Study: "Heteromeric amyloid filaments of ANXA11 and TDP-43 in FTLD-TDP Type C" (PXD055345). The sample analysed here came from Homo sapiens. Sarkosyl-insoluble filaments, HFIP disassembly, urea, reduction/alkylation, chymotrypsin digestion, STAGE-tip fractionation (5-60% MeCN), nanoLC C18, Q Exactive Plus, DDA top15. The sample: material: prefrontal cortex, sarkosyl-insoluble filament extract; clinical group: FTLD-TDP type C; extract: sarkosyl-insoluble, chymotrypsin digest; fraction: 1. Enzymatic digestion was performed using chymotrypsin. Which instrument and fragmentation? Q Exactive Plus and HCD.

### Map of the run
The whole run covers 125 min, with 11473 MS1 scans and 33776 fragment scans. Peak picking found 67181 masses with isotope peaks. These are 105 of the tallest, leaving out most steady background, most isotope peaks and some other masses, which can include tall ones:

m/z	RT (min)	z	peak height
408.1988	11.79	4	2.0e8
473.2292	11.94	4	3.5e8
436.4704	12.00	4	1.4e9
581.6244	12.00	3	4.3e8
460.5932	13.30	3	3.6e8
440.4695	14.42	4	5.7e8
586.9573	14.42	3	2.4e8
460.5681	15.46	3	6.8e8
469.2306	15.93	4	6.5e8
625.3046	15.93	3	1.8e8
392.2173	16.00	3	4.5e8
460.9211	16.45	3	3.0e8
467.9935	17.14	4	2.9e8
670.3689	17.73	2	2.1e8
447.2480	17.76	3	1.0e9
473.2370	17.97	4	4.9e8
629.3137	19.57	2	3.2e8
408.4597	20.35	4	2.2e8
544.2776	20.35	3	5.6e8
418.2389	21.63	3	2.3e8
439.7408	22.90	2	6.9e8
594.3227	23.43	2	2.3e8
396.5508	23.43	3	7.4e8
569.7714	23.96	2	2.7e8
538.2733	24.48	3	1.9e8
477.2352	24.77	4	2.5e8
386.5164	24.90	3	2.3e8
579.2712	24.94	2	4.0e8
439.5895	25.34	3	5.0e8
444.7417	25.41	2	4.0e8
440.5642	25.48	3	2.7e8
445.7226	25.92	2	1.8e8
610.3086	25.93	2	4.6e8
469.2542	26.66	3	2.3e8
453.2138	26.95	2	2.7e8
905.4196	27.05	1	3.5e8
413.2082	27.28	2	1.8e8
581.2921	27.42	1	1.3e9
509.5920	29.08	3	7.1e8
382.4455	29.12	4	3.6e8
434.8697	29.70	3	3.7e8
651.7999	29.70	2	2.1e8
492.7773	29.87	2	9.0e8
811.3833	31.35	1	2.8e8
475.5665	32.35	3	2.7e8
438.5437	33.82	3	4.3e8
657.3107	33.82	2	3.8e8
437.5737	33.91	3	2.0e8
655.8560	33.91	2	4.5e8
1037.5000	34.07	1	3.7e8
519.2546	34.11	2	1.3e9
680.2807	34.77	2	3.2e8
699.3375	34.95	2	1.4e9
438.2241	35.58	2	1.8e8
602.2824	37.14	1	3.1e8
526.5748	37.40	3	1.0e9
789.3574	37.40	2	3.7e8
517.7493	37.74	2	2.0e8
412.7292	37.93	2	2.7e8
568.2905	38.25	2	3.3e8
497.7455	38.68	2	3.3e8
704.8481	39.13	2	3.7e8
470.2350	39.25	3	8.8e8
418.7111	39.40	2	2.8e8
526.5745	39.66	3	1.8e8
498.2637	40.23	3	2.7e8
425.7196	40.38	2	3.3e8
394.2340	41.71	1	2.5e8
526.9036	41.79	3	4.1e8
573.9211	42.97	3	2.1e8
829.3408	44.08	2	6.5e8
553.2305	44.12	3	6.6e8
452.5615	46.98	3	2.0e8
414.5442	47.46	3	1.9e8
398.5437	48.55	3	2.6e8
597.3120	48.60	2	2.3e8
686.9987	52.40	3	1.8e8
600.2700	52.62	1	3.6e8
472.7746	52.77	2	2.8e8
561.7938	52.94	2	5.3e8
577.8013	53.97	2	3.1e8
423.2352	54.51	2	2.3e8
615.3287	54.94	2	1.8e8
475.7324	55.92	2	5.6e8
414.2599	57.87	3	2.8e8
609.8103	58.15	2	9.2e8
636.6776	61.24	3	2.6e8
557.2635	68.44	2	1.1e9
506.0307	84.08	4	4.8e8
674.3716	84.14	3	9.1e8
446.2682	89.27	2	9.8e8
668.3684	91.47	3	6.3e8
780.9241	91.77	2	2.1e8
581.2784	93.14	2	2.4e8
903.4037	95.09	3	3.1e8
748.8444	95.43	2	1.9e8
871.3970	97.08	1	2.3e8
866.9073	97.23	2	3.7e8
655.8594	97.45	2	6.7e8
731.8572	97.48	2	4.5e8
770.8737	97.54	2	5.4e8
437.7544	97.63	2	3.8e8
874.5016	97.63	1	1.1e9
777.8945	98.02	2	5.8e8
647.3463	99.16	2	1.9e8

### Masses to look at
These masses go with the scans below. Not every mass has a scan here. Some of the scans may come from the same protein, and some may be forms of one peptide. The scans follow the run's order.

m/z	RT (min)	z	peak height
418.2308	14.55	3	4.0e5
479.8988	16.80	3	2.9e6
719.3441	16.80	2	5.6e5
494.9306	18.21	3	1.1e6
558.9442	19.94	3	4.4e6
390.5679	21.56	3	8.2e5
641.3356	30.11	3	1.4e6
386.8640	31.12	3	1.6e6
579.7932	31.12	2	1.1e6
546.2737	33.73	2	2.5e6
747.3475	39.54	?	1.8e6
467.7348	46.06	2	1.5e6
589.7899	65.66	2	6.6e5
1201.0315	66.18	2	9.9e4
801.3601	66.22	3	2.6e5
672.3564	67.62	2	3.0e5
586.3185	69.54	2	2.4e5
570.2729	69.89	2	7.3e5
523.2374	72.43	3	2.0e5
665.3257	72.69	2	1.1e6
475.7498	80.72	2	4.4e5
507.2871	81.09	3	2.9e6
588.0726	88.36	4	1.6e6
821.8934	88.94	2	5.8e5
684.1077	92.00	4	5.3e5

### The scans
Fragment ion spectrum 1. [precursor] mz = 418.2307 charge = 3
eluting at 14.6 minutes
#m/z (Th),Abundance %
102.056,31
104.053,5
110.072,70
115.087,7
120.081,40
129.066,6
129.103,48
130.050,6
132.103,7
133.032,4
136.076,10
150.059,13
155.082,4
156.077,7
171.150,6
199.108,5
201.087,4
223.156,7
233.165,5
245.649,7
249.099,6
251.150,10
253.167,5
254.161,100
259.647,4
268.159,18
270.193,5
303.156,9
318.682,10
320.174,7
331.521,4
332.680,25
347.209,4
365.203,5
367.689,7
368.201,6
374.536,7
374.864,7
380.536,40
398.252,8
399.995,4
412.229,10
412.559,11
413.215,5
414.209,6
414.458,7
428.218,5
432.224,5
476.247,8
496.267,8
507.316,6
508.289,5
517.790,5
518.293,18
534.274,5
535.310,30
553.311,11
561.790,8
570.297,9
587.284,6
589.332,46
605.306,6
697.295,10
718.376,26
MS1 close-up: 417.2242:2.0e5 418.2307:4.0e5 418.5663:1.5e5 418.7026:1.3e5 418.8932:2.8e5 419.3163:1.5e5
Best hit: LRQHEATREL
Assignment confidence: near certain, 98%
Other contenders: none in contention
Source protein: Serine/threonine-protein kinase TAO2 (TAOK2, Q9UL54)
What each peak is: 132.103 (y1) | 518.293 (y4) | 259.647 (y4++) | 589.332 (y5) | 718.376 (y6) | 428.218 (y7++) | 570.297 (y9++) | 380.536 (y9+++) | 270.193 (b2) | 398.252 (b3) | 535.310 (b4) | 268.159 (b4++) | 332.680 (b5++) | 368.201 (b6++) | 561.790 (y9-NH3++) | 253.167 (b2-NH3) | 507.316 (a4) | 412.229 (precursor-H2O+++) | 412.559 (precursor-NH3+++) | 102.056 (imm. E) | 110.072 (imm. H)

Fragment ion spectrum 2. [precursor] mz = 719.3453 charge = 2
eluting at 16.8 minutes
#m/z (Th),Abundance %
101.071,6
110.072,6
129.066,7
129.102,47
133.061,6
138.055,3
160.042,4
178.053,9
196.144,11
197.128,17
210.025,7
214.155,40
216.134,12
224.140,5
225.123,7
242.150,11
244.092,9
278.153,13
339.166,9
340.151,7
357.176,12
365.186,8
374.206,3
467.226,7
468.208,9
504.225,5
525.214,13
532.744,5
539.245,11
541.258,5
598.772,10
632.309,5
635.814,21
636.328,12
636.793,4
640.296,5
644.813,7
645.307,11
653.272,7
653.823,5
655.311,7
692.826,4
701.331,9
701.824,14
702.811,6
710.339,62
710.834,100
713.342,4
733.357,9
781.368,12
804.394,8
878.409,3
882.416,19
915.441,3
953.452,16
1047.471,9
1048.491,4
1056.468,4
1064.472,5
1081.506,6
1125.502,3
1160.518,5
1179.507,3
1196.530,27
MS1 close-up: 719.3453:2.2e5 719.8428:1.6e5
Best hit: QIDQATKQC[+57.0215]SKM
Assignment confidence: near certain, 99%
Other contenders: none in contention
Source protein: Mammalian ependymin-related protein 1 (EPDR1, Q9UM22)
What each peak is: 278.153 (y2) | 365.186 (y3) | 525.214 (y4) | 653.272 (y5) | 781.368 (y6) | 882.416 (y7) | 953.452 (y8) | 1081.506 (y9) | 541.258 (y9++) | 1196.530 (y10) | 598.772 (y10++) | 655.311 (y11++) | 242.150 (b2) | 357.176 (b3) | 644.813 (b11++) | 1064.472 (y9-NH3) | 532.744 (y9-NH3++) | 1179.507 (y10-NH3) | 224.140 (b2-H2O) | 225.123 (b2-NH3) | 339.166 (b3-H2O) | 340.151 (b3-NH3) | 467.226 (b4-H2O) | 468.208 (b4-NH3) | 539.245 (b5-NH3) | 640.296 (b6-NH3) | 1056.468 (b9-NH3) | 635.814 (b11-H2O++) | 101.071 (a1) | 214.155 (a2) | 710.339 (precursor-H2O++) | 710.834 (precursor-NH3++) | 216.134 (internal-SK) | 244.092 (internal-DQ) | 504.225 (internal-KQC[+57.0215]S)

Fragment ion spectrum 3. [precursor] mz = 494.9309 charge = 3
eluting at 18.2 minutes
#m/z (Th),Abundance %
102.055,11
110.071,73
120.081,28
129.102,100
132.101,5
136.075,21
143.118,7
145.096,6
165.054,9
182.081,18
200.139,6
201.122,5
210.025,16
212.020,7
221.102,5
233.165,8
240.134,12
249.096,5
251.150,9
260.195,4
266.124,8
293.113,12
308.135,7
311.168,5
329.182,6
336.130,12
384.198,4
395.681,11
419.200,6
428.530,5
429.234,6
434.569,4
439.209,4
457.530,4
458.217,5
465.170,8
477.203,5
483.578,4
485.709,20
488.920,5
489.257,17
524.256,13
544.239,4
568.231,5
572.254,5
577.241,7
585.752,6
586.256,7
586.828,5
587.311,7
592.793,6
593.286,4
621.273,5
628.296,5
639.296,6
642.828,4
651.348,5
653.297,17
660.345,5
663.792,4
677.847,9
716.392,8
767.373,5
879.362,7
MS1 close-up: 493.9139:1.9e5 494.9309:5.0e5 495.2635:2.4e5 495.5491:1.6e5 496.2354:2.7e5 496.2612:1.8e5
Best hit: KGLGTSTAKEAKEY
Assignment confidence: very likely, 90%
Other contenders: none in contention
Source protein: DNA topoisomerase 2-beta (TOP2B, Q02880)
What each peak is: 182.081 (y1) | 639.296 (y5) | 384.198 (y6++) | 592.793 (y11++) | 677.847 (y13++) | 716.392 (b8) | 586.828 (b12++) | 651.348 (b13++) | 293.113 (y2-H2O) | 488.920 (precursor-H2O+++) | 489.257 (precursor-NH3+++) | 102.055 (imm. E) | 136.075 (imm. Y)

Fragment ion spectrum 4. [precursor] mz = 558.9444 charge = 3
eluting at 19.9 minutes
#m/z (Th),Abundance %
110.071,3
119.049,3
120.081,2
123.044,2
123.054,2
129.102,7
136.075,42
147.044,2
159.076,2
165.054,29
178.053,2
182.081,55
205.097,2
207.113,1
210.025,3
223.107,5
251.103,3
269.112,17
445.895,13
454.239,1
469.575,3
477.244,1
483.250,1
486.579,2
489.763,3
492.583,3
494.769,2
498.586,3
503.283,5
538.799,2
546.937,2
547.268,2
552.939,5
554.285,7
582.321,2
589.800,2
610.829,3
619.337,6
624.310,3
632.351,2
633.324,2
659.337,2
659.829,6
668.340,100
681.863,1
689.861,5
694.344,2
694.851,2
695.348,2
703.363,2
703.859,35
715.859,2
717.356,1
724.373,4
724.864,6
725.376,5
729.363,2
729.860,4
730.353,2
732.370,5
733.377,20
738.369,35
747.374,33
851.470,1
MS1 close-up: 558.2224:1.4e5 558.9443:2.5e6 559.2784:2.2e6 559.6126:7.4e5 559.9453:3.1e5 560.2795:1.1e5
Best hit: VEERRVVHASGDASY
Assignment confidence: near certain, 99%
Other contenders: none in contention
Source protein: Band 4.1-like protein 3 (EPB41L3, Q9Y2J2)
What each peak is: 182.081 (y1) | 269.112 (y2) | 659.337 (y12++) | 503.283 (b8++) | 538.799 (b9++) | 582.321 (b10++) | 610.829 (b11++) | 668.340 (b12++) | 703.859 (b13++) | 747.374 (b14++) | 251.103 (y2-H2O) | 851.470 (b7-NH3) | 494.769 (b8-NH3++) | 659.829 (b12-NH3++) | 694.851 (b13-H2O++) | 695.348 (b13-NH3++) | 738.369 (b14-H2O++) | 552.939 (precursor-H2O+++) | 159.076 (internal-AS) | 110.071 (imm. H) | 136.075 (imm. Y)

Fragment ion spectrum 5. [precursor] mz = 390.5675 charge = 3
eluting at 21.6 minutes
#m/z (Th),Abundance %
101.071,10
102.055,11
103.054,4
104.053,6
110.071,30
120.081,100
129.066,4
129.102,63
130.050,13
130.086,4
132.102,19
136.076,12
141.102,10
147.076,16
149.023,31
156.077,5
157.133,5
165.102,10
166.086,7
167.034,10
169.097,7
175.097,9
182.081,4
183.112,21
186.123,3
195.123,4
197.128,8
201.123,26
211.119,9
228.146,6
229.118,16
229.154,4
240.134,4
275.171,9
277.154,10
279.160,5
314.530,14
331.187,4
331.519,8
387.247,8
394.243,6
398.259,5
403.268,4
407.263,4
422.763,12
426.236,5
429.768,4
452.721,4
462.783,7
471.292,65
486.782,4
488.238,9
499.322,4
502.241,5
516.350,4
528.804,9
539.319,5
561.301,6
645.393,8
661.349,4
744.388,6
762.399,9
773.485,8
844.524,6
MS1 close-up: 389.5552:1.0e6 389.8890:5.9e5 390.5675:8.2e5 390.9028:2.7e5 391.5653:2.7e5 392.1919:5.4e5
Best hit: LDPAKEIKKQ
Assignment confidence: near certain, 99%
Other contenders: none in contention
Source protein: Band 4.1-like protein 3 (EPB41L3, Q9Y2J2)
What each peak is: 147.076 (y1) | 275.171 (y2) | 403.268 (y3) | 516.350 (y4) | 645.393 (y5) | 773.485 (y6) | 387.247 (y6++) | 844.524 (y7) | 422.763 (y7++) | 471.292 (y8++) | 314.530 (y8+++) | 528.804 (y9++) | 229.118 (b2) | 129.066 (y1-H2O) | 130.050 (y1-NH3) | 499.322 (y4-NH3) | 462.783 (y8-NH3++) | 201.123 (a2) | 426.236 (internal-PAKE) | 539.319 (internal-PAKEI) | 101.071 (imm. Q) | 102.055 (imm. E)

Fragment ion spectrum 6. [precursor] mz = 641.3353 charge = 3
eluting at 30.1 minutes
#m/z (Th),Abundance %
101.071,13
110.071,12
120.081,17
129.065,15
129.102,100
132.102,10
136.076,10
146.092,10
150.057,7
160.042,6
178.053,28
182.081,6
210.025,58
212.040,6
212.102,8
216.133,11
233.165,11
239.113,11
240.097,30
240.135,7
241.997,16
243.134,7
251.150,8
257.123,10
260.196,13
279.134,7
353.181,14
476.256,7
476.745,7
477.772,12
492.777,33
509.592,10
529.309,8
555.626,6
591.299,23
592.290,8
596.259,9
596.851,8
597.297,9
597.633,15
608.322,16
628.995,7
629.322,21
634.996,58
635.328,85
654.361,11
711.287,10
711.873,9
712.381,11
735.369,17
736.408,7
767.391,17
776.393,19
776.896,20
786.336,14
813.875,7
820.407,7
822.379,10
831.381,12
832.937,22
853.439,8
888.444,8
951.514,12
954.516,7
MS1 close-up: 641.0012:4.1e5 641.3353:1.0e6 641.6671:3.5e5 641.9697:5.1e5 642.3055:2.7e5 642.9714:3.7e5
Best hit: QQLEDDKLSQKSSSSKL at M+1
Assignment confidence: near certain, 99%
Other contenders: none in contention
Source protein: Band 4.1-like protein 3 (EPB41L3, Q9Y2J2)
What each peak is: 132.102 (y1) | 260.196 (y2) | 608.322 (y6) | 736.408 (y7) | 951.514 (y9) | 476.256 (y9++) | 596.851 (y11++) | 654.361 (y12++) | 711.873 (y13++) | 776.393 (y14++) | 832.937 (y15++) | 555.626 (y15+++) | 257.123 (b2) | 591.299 (y6-NH3) | 767.391 (y14-H2O++) | 888.444 (y16-NH3++) | 239.113 (b2-H2O) | 240.097 (b2-NH3) | 353.181 (b3-NH3) | 596.259 (b5-H2O) | 711.287 (b6-H2O) | 476.745 (b8-H2O++) | 735.369 (b13-H2O++) | 101.071 (a1) | 634.996 (precursor-H2O+++) | 635.328 (precursor-NH3+++) | 216.133 (internal-KS) | 243.134 (internal-LE) | 776.896 (y14++ iso1)

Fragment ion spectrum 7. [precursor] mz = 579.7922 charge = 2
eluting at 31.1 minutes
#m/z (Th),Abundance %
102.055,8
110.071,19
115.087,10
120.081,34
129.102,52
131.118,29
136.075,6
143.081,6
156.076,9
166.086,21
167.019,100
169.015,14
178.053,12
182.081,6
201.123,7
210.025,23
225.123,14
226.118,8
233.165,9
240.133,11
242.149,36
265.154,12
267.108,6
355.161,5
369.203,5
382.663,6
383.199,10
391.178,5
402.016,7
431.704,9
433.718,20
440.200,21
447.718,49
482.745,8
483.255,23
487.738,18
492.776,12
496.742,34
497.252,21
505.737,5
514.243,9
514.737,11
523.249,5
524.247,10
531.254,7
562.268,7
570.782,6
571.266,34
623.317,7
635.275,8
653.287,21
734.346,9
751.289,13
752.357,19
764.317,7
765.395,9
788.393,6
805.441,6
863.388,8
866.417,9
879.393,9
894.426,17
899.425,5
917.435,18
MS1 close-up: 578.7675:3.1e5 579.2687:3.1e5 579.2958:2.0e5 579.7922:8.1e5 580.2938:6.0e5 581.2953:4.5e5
Best hit: LQEKEHEVF
Assignment confidence: near certain, 99%
Other contenders: none in contention
Source protein: DnaJ homolog subfamily A member 2 (DNAJA2, O60884)
What each peak is: 166.086 (y1) | 265.154 (y2) | 531.254 (y4) | 788.393 (y6) | 917.435 (y7) | 523.249 (y8++) | 242.149 (b2) | 765.395 (b6) | 383.199 (b6++) | 894.426 (b7) | 447.718 (b7++) | 497.252 (b8++) | 899.425 (y7-H2O) | 514.243 (y8-H2O++) | 514.737 (y8-NH3++) | 225.123 (b2-NH3) | 570.782 (precursor-H2O++) | 524.247 (internal-EKEH) | 102.055 (imm. E) | 110.071 (imm. H) | 120.081 (imm. F)

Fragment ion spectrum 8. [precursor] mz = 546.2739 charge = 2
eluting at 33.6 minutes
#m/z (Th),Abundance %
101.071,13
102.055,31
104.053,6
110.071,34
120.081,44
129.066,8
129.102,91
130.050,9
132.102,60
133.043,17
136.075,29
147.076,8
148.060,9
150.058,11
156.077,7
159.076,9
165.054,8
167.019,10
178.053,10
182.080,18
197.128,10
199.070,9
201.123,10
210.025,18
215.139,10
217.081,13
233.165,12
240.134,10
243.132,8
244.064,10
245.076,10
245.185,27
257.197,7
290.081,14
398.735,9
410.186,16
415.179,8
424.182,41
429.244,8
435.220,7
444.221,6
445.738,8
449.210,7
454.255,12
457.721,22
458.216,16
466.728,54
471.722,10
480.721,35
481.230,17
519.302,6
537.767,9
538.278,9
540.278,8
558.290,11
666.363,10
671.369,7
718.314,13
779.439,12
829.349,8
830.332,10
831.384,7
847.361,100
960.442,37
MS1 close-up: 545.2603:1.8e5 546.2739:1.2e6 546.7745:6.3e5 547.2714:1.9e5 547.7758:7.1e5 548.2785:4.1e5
Best hit: KKGDEC[+57.0215]ELL
Assignment confidence: near certain, 99%
Other contenders: none in contention
Source protein: Elongation factor Tu, mitochondrial (TUFM, P49411)
What each peak is: 132.102 (y1) | 245.185 (y2) | 257.197 (b2) | 429.244 (b4) | 558.290 (b5) | 718.314 (b6) | 847.361 (b7) | 424.182 (b7++) | 960.442 (b8) | 480.721 (b8++) | 540.278 (b5-H2O) | 829.349 (b7-H2O) | 830.332 (b7-NH3) | 415.179 (b7-H2O++) | 471.722 (b8-H2O++) | 537.767 (precursor-NH3++) | 102.055 (imm. E) | 133.043 (imm. C(cam))

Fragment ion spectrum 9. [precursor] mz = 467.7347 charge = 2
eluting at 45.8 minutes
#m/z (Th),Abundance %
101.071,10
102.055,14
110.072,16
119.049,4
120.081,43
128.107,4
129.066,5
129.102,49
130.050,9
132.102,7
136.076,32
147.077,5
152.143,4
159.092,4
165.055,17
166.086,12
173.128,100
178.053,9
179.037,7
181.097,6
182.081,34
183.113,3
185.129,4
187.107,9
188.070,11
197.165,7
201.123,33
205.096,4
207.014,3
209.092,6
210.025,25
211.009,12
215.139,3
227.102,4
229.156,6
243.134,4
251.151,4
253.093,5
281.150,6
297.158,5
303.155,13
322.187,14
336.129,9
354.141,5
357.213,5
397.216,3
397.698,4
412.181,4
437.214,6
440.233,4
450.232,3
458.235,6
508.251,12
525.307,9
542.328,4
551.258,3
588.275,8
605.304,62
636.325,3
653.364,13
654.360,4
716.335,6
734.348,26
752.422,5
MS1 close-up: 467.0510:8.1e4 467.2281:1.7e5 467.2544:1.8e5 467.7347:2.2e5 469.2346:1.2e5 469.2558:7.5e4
Best hit: SIEPADRF
Assignment confidence: near certain, 98%
Other contenders: none in contention
Source protein: Ubiquitin-like modifier-activating enzyme 6 (UBA6, A0AVT1)
What each peak is: 166.086 (y1) | 322.187 (y2) | 437.214 (y3) | 508.251 (y4) | 605.304 (y5) | 303.155 (y5++) | 734.348 (y6) | 201.123 (b2) | 588.275 (y5-NH3) | 716.335 (y6-H2O) | 183.113 (b2-H2O) | 173.128 (a2) | 209.092 (internal-EP-H2O) | 215.139 (internal-IE-CO) | 227.102 (internal-EP) | 243.134 (internal-IE) | 102.055 (imm. E) | 120.081 (imm. F)

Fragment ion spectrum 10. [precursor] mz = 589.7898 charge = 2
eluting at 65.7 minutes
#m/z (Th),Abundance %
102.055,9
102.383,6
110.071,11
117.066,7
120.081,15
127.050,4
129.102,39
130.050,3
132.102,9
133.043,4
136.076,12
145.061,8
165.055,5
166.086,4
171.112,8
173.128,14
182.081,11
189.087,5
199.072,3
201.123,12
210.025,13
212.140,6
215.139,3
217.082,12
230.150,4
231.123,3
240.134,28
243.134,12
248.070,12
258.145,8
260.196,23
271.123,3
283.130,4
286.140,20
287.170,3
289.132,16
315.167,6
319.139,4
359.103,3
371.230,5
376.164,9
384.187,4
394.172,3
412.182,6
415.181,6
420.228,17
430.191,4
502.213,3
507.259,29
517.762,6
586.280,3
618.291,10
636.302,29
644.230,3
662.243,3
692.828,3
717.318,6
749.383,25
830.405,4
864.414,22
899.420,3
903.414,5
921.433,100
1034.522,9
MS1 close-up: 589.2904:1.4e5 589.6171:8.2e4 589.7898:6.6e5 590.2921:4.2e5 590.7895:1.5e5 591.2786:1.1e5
Best hit: GSIGDIESC[+57.0215]KL
Assignment confidence: near certain, 99%
Other contenders: none in contention
Source protein: ELAV-like protein 3 (ELAVL3, Q14576)
What each peak is: 132.102 (y1) | 260.196 (y2) | 420.228 (y3) | 507.259 (y4) | 636.302 (y5) | 749.383 (y6) | 864.414 (y7) | 921.433 (y8) | 1034.522 (y9) | 517.762 (y9++) | 145.061 (b2) | 258.145 (b3) | 315.167 (b4) | 430.191 (b5) | 618.291 (y5-H2O) | 903.414 (y8-H2O) | 127.050 (b2-H2O) | 240.134 (b3-H2O) | 412.182 (b5-H2O) | 117.066 (a2) | 230.150 (a3) | 287.170 (a4) | 171.112 (internal-IG) | 173.128 (internal-SI-CO) | 189.087 (internal-ES-CO) | 199.072 (internal-ES-H2O) | 201.123 (internal-SI) | 215.139 (internal-IE-CO) | 217.082 (internal-ES) | 243.134 (internal-IE) | 248.070 (internal-SC[+57.0215]) | 286.140 (internal-IGD) | 289.132 (internal-C[+57.0215]K) | 376.164 (internal-SC[+57.0215]K) | 415.181 (internal-GDIE) | 102.055 (imm. E) | 133.043 (imm. C(cam))

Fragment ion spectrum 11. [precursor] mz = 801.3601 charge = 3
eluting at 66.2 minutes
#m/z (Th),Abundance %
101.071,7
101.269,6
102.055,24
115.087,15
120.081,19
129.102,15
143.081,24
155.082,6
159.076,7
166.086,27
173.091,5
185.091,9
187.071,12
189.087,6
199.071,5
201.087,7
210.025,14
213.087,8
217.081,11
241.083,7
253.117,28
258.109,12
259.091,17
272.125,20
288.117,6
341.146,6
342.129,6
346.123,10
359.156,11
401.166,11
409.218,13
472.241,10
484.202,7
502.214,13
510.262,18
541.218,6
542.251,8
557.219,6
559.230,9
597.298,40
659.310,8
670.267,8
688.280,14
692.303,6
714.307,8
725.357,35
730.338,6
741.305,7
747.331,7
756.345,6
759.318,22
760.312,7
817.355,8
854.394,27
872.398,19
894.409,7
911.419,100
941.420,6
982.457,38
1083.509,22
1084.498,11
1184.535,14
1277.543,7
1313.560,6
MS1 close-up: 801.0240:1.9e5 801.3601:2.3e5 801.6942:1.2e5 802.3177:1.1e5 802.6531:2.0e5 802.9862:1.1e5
Best hit: AAEETGEALSEETTAGEQSTRSF at M+1
Assignment confidence: near certain, 99%
Other contenders: none in contention
Source protein: Guanine nucleotide-binding protein-like 3 (GNL3, Q9BVP2)
What each peak is: 166.086 (y1) | 253.117 (y2) | 409.218 (y3) | 510.262 (y4) | 597.298 (y5) | 725.357 (y6) | 854.394 (y7) | 911.419 (y8) | 982.457 (y9) | 1083.509 (y10) | 542.251 (y10++) | 143.081 (b2) | 272.125 (b3) | 401.166 (b4) | 502.214 (b5) | 559.230 (b6) | 688.280 (b7) | 759.318 (b8) | 872.398 (b9) | 484.202 (b5-H2O) | 541.218 (b6-H2O) | 670.267 (b7-H2O) | 741.305 (b8-H2O) | 941.420 (b10-H2O) | 115.087 (a2) | 155.082 (internal-TA-H2O) | 159.076 (internal-TG) | 173.091 (internal-TA) | 187.071 (internal-GE) | 189.087 (internal-ST) | 199.071 (internal-SE-H2O) | 201.087 (internal-AE) | 217.081 (internal-SE) | 241.083 (internal-EE-H2O) | 258.109 (internal-EQ) | 259.091 (internal-EE) | 288.117 (internal-ETG) | 346.123 (internal-SEE) | 359.156 (internal-TGEA) | 101.071 (imm. Q) | 102.055 (imm. E) | 120.081 (imm. F)

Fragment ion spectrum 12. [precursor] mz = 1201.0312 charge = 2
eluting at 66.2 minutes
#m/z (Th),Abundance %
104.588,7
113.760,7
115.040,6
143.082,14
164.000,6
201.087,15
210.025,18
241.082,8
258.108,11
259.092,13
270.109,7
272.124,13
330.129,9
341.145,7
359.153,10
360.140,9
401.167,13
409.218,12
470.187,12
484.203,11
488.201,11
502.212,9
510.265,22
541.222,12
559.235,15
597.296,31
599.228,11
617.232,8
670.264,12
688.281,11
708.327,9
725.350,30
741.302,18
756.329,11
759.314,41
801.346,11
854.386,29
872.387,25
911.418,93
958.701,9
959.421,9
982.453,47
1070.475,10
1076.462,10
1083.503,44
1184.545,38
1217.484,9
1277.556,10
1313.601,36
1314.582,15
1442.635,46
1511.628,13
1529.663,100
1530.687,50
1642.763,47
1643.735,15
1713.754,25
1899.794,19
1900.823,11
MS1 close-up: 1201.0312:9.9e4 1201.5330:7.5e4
Best hit: AAEETGEALSEETTAGEQSTRSF
Assignment confidence: near certain, 99%
Other contenders: none in contention
Source protein: Guanine nucleotide-binding protein-like 3 (GNL3, Q9BVP2)
What each peak is: 409.218 (y3) | 510.265 (y4) | 597.296 (y5) | 725.350 (y6) | 854.386 (y7) | 911.418 (y8) | 982.453 (y9) | 1083.503 (y10) | 1184.545 (y11) | 1313.601 (y12) | 1442.635 (y13) | 1529.663 (y14) | 1642.763 (y15) | 143.082 (b2) | 272.124 (b3) | 401.167 (b4) | 502.212 (b5) | 559.235 (b6) | 688.281 (b7) | 759.314 (b8) | 872.387 (b9) | 959.421 (b10) | 708.327 (y6-NH3) | 756.329 (y14-H2O++) | 484.203 (b5-H2O) | 541.222 (b6-H2O) | 670.264 (b7-H2O) | 741.302 (b8-H2O) | 1070.475 (b11-H2O) | 201.087 (internal-AE) | 241.082 (internal-EE-H2O) | 258.108 (internal-EQ) | 259.092 (internal-EE) | 330.129 (internal-AEE) | 359.153 (internal-TGEA) | 360.140 (internal-EET)

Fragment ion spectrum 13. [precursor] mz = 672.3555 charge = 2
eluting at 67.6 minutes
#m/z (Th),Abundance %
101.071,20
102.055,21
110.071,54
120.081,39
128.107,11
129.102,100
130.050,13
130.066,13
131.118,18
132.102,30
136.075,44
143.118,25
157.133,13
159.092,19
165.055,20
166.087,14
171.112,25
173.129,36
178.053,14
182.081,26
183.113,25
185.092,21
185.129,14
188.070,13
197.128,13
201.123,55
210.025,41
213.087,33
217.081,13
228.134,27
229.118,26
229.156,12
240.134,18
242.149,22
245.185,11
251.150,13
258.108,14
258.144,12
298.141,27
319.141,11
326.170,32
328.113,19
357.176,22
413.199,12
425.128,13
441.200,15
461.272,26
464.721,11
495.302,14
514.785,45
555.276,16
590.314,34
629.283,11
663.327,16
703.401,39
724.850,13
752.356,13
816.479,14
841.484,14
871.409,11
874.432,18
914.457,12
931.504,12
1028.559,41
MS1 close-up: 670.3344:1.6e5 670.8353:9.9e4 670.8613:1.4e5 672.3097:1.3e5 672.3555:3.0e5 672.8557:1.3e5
Best hit: VTDPDLIEKSNL
Assignment confidence: near certain, 99%
Other contenders: none in contention
Source protein: Ubiquitin-like modifier-activating enzyme 6 (UBA6, A0AVT1)
What each peak is: 132.102 (y1) | 461.272 (y4) | 590.314 (y5) | 703.401 (y6) | 816.479 (y7) | 931.504 (y8) | 1028.559 (y9) | 514.785 (y9++) | 201.123 (b2) | 413.199 (b4) | 228.134 (y2-H2O) | 229.118 (y2-NH3) | 183.113 (b2-H2O) | 298.141 (b3-H2O) | 173.129 (a2) | 326.170 (internal-PDL) | 328.113 (internal-DPD) | 441.200 (internal-DPDL) | 102.055 (imm. E)

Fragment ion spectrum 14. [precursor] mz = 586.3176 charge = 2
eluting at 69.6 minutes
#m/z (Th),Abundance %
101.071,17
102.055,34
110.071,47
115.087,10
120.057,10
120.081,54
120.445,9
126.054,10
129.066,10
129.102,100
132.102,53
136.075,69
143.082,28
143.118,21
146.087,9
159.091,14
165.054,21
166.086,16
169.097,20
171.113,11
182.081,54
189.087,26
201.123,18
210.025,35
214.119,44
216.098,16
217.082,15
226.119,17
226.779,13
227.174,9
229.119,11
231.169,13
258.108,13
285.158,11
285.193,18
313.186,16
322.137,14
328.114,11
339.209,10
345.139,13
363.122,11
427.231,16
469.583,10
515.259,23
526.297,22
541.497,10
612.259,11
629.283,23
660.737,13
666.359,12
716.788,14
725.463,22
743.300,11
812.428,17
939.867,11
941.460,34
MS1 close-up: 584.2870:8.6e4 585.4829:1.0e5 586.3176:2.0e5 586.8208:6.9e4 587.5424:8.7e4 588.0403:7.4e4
Best hit: AAAVGGVASQEVL
Assignment confidence: near certain, 99%
Other contenders: none in contention
Source protein: Ubiquitin-like modifier-activating enzyme 6 (UBA6, A0AVT1)
What each peak is: 132.102 (y1) | 231.169 (y2) | 143.082 (b2) | 214.119 (b3) | 313.186 (b4) | 427.231 (b6) | 526.297 (b7) | 812.428 (b10) | 941.460 (b11) | 666.359 (b9-H2O) | 115.087 (a2) | 285.193 (a4) | 285.158 (internal-AVGG) | 345.139 (internal-SQE) | 101.071 (imm. Q) | 102.055 (imm. E)

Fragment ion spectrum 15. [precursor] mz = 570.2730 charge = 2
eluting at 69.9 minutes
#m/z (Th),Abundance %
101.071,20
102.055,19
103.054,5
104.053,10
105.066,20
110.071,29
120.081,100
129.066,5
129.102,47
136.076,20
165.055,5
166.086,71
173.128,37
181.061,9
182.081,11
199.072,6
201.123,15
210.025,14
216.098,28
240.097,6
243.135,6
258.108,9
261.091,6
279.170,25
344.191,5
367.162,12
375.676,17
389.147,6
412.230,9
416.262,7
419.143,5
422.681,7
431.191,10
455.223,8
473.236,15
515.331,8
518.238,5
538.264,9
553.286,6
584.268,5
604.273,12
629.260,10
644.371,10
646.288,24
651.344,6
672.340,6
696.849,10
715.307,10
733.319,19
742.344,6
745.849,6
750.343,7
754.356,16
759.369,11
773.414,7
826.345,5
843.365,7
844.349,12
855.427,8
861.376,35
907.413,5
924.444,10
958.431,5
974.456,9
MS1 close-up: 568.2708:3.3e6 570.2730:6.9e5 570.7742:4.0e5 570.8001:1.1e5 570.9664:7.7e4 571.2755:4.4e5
Best hit: SQKEMEQLF
Assignment confidence: near certain, 99%
Other contenders: none in contention
Source protein: ELAV-like protein 3 (ELAVL3, Q14576)
What each peak is: 166.086 (y1) | 279.170 (y2) | 924.444 (y7) | 216.098 (b2) | 344.191 (b3) | 473.236 (b4) | 604.273 (b5) | 733.319 (b6) | 367.162 (b6++) | 861.376 (b7) | 431.191 (b7++) | 974.456 (b8) | 907.413 (y7-NH3) | 518.238 (y8-NH3++) | 199.072 (b2-NH3) | 455.223 (b4-H2O) | 715.307 (b6-H2O) | 843.365 (b7-H2O) | 844.349 (b7-NH3) | 422.681 (b7-NH3++) | 240.097 (internal-EQ-H2O) | 258.108 (internal-EQ) | 261.091 (internal-EM) | 389.147 (internal-MEQ) | 101.071 (imm. Q) | 102.055 (imm. E) | 104.053 (imm. M) | 120.081 (imm. F)

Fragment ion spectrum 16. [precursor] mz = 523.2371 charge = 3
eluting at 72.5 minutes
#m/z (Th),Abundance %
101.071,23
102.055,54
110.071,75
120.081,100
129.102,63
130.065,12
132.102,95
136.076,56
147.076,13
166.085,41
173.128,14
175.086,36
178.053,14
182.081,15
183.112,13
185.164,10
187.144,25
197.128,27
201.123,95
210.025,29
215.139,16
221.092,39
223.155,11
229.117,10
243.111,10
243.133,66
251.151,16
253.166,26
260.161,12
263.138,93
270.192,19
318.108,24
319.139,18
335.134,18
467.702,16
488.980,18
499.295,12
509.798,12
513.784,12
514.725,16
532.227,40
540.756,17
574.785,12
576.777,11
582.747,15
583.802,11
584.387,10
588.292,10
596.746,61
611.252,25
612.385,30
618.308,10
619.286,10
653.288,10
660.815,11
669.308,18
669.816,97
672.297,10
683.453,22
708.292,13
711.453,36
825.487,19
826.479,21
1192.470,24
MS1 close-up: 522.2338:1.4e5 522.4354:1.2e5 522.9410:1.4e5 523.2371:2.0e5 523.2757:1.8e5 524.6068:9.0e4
Best hit: N[+0.9840]SHRDPPEEEIPF
Assignment confidence: very likely, 90%
Other contenders: none in contention
Source protein: Ubiquitin-like modifier-activating enzyme 6 (UBA6, A0AVT1)
What each peak is: 166.085 (y1) | 263.138 (y2) | 611.252 (b5) | 467.702 (b8++) | 532.227 (b9++) | 596.746 (b10++) | 653.288 (b11++) | 102.055 (imm. E) | 110.071 (imm. H) | 120.081 (imm. F)

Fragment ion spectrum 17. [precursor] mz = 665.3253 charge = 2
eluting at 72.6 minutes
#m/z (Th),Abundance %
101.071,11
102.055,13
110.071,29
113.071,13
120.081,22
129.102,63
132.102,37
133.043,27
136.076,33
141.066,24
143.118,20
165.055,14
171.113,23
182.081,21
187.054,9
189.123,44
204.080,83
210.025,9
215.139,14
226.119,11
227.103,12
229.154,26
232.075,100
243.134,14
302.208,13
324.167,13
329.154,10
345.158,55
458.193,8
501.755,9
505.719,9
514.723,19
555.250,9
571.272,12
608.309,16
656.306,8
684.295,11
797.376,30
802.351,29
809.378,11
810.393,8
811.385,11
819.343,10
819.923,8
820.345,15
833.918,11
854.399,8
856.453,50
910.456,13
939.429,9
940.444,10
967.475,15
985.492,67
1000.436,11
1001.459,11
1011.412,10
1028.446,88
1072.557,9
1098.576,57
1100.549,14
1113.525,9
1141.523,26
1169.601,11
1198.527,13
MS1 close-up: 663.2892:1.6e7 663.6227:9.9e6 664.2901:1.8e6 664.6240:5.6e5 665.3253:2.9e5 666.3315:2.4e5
Best hit: C[+57.0215]ALEGRDPELGL
Assignment confidence: near certain, 99%
Other contenders: none in contention
Source protein: Elongation factor Tu, mitochondrial (TUFM, P49411)
What each peak is: 132.102 (y1) | 189.123 (y2) | 302.208 (y3) | 856.453 (y8) | 985.492 (y9) | 1098.576 (y10) | 232.075 (b2) | 345.158 (b3) | 802.351 (b7) | 1028.446 (b9) | 514.723 (b9++) | 1141.523 (b10) | 571.272 (b10++) | 171.113 (y2-H2O) | 967.475 (y9-H2O) | 1011.412 (b9-NH3) | 505.719 (b9-H2O++) | 133.043 (a1) | 204.080 (a2) | 215.139 (internal-LE-CO) | 227.103 (internal-PE) | 243.134 (internal-LE) | 329.154 (internal-GRD) | 102.055 (imm. E)

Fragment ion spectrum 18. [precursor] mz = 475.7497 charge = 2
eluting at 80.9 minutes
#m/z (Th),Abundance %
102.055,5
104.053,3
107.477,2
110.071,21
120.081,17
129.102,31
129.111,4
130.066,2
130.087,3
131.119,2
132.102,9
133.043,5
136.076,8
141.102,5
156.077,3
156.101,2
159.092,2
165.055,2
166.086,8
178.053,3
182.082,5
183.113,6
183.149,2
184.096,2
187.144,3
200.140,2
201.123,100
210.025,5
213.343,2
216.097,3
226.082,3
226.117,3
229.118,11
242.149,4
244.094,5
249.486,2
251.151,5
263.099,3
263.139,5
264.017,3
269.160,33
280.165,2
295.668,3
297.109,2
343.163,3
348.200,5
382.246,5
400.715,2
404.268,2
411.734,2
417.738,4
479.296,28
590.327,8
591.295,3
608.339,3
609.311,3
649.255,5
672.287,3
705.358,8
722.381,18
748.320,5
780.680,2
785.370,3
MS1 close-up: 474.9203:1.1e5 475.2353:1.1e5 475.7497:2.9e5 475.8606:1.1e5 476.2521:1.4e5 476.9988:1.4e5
Best hit: DLNEPLHL
Assignment confidence: near certain, 99%
Other contenders: none in contention
Source protein: Ubiquitin-like modifier-activating enzyme 6 (UBA6, A0AVT1)
What each peak is: 132.102 (y1) | 269.160 (y2) | 382.246 (y3) | 479.296 (y4) | 608.339 (y5) | 722.381 (y6) | 229.118 (b2) | 343.163 (b3) | 251.151 (y2-H2O) | 590.327 (y5-H2O) | 295.668 (y5-H2O++) | 705.358 (y6-NH3) | 201.123 (a2) | 216.097 (internal-NE-CO) | 226.082 (internal-NE-H2O) | 244.094 (internal-NE) | 348.200 (internal-PLH) | 102.055 (imm. E) | 110.071 (imm. H)

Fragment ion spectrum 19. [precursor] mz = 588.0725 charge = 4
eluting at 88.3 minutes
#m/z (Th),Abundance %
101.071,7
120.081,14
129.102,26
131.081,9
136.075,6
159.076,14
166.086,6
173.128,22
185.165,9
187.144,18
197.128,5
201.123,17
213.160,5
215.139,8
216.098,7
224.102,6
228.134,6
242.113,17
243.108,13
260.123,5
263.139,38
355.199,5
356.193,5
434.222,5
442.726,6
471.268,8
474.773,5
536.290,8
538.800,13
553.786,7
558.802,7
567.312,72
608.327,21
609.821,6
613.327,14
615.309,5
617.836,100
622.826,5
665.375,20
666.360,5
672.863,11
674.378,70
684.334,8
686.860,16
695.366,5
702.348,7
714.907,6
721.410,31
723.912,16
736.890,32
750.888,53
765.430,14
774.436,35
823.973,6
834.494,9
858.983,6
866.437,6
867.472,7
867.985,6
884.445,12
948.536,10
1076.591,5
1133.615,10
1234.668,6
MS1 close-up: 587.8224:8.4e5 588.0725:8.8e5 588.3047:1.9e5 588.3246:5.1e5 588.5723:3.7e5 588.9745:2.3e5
Best hit: unidentified

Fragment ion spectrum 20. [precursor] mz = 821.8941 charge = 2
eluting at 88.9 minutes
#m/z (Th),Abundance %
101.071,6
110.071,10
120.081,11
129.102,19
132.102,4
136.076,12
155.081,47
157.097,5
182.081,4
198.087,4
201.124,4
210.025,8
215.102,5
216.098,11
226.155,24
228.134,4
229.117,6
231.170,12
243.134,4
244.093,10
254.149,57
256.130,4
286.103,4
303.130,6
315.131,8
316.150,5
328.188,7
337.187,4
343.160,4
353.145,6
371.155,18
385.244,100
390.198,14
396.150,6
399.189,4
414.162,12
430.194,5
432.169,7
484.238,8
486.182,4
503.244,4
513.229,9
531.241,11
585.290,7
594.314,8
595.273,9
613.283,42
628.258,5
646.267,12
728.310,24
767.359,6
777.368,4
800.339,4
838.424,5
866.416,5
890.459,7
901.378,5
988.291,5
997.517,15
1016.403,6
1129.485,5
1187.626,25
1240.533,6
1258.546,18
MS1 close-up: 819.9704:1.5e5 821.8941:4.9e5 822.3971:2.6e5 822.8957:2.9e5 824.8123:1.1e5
Best hit: ESSQVDPGTDLEPGVL
Assignment confidence: near certain, 99%
Other contenders: none in contention
Source protein: Band 4.1-like protein 3 (EPB41L3, Q9Y2J2)
What each peak is: 132.102 (y1) | 231.170 (y2) | 385.244 (y4) | 997.517 (y10) | 432.169 (b4) | 531.241 (b5) | 646.267 (b6) | 800.339 (b8) | 901.378 (b9) | 1016.403 (b10) | 1129.485 (b11) | 1258.546 (b12) | 286.103 (b3-H2O) | 414.162 (b4-H2O) | 513.229 (b5-H2O) | 628.258 (b6-H2O) | 1240.533 (b12-H2O) | 503.244 (a5) | 254.149 (internal-PGV) | 256.130 (internal-PGT) | 303.130 (internal-SSQ) | 343.160 (internal-QVD) | 371.155 (internal-DPGT) | 430.194 (internal-SQVD) | 484.238 (internal-PGTDL) | 613.283 (internal-PGTDLE) | 101.071 (imm. Q)

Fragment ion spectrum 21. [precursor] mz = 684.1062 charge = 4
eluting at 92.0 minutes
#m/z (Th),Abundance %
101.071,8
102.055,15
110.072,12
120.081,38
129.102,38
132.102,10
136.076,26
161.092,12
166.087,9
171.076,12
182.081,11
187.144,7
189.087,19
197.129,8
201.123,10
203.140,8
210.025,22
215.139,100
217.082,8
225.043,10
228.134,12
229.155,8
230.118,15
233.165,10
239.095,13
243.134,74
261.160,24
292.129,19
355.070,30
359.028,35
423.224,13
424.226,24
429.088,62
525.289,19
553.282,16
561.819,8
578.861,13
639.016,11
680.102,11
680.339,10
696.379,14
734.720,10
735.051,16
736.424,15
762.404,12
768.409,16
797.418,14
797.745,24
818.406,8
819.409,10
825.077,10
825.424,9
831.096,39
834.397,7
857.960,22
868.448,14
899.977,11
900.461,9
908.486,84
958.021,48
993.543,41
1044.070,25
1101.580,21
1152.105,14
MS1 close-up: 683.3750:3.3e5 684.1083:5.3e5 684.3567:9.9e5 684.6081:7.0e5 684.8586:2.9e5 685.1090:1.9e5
Best hit: LETSTDTAVTNEWEKRLSTSPVRL
Assignment confidence: near certain, 99%
Other contenders: none in contention
Source protein: Band 4.1-like protein 3 (EPB41L3, Q9Y2J2)
What each peak is: 132.102 (y1) | 578.861 (y10++) | 736.424 (y12++) | 857.960 (y14++) | 908.486 (y15++) | 958.021 (y16++) | 639.016 (y16+++) | 993.543 (y17++) | 1044.070 (y18++) | 696.379 (y18+++) | 1101.580 (y19++) | 734.720 (y19+++) | 1152.105 (y20++) | 768.409 (y20+++) | 797.418 (y21+++) | 831.096 (y22+++) | 243.134 (b2) | 899.977 (y15-NH3++) | 215.139 (a2) | 161.092 (internal-TS-CO) | 171.076 (internal-TS-H2O) | 189.087 (internal-TS) | 197.129 (internal-PV) | 201.123 (internal-VT) | 217.082 (internal-TD) | 102.055 (imm. E) | 735.051 (y19+++ iso1)

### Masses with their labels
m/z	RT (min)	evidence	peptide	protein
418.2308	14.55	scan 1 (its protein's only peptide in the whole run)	LRQHEATREL	TAOK2 (rests on one peptide)
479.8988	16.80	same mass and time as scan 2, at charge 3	QIDQATKQC[+57.0215]SKM	EPDR1
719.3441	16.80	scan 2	QIDQATKQC[+57.0215]SKM	EPDR1
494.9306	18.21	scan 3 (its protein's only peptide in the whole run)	KGLGTSTAKEAKEY	TOP2B (rests on one peptide)
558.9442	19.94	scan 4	VEERRVVHASGDASY	EPB41L3
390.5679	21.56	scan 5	LDPAKEIKKQ	EPB41L3
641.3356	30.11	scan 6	QQLEDDKLSQKSSSSKL at M+1	EPB41L3
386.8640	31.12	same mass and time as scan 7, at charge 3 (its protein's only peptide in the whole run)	LQEKEHEVF	DNAJA2 (rests on one peptide)
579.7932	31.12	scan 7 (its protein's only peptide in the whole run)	LQEKEHEVF	DNAJA2 (rests on one peptide)
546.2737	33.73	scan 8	KKGDEC[+57.0215]ELL	TUFM
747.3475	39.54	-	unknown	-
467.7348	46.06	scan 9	SIEPADRF	UBA6
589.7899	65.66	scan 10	GSIGDIESC[+57.0215]KL	ELAVL3
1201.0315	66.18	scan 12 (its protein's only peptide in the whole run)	AAEETGEALSEETTAGEQSTRSF	GNL3 (rests on one peptide)
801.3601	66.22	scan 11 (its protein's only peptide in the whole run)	AAEETGEALSEETTAGEQSTRSF at M+1	GNL3 (rests on one peptide)
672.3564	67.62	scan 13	VTDPDLIEKSNL	UBA6
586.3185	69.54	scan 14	AAAVGGVASQEVL	UBA6
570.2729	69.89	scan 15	SQKEMEQLF	ELAVL3
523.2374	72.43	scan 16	N[+0.9840]SHRDPPEEEIPF	UBA6
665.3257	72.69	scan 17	C[+57.0215]ALEGRDPELGL	TUFM
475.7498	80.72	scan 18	DLNEPLHL	UBA6
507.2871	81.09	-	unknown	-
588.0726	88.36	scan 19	unknown	-
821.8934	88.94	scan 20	ESSQVDPGTDLEPGVL	EPB41L3
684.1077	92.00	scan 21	LETSTDTAVTNEWEKRLSTSPVRL	EPB41L3

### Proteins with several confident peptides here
- Scans 4, 5, 6, 20 and 21: 5 peptides of Band 4.1-like protein 3 (EPB41L3, Q9Y2J2). These scans cover residues 80-96, 165-174, 743-766, 858-872 and 988-1003 of its 1087 residues.
- Scans 8 and 17: 2 peptides of Elongation factor Tu, mitochondrial (TUFM, P49411). These scans cover residues 225-236 and 288-296 of its 455 residues.
- Scans 9, 13, 14, 16 and 18: 5 peptides of Ubiquitin-like modifier-activating enzyme 6 (UBA6, A0AVT1). These scans cover residues 391-403, 495-506, 612-624, 748-755 and 874-881 of its 1052 residues.
- Scans 10 and 15: 2 peptides of ELAV-like protein 3 (ELAVL3, Q14576). These scans cover residues 60-70 and 137-145 of its 367 residues.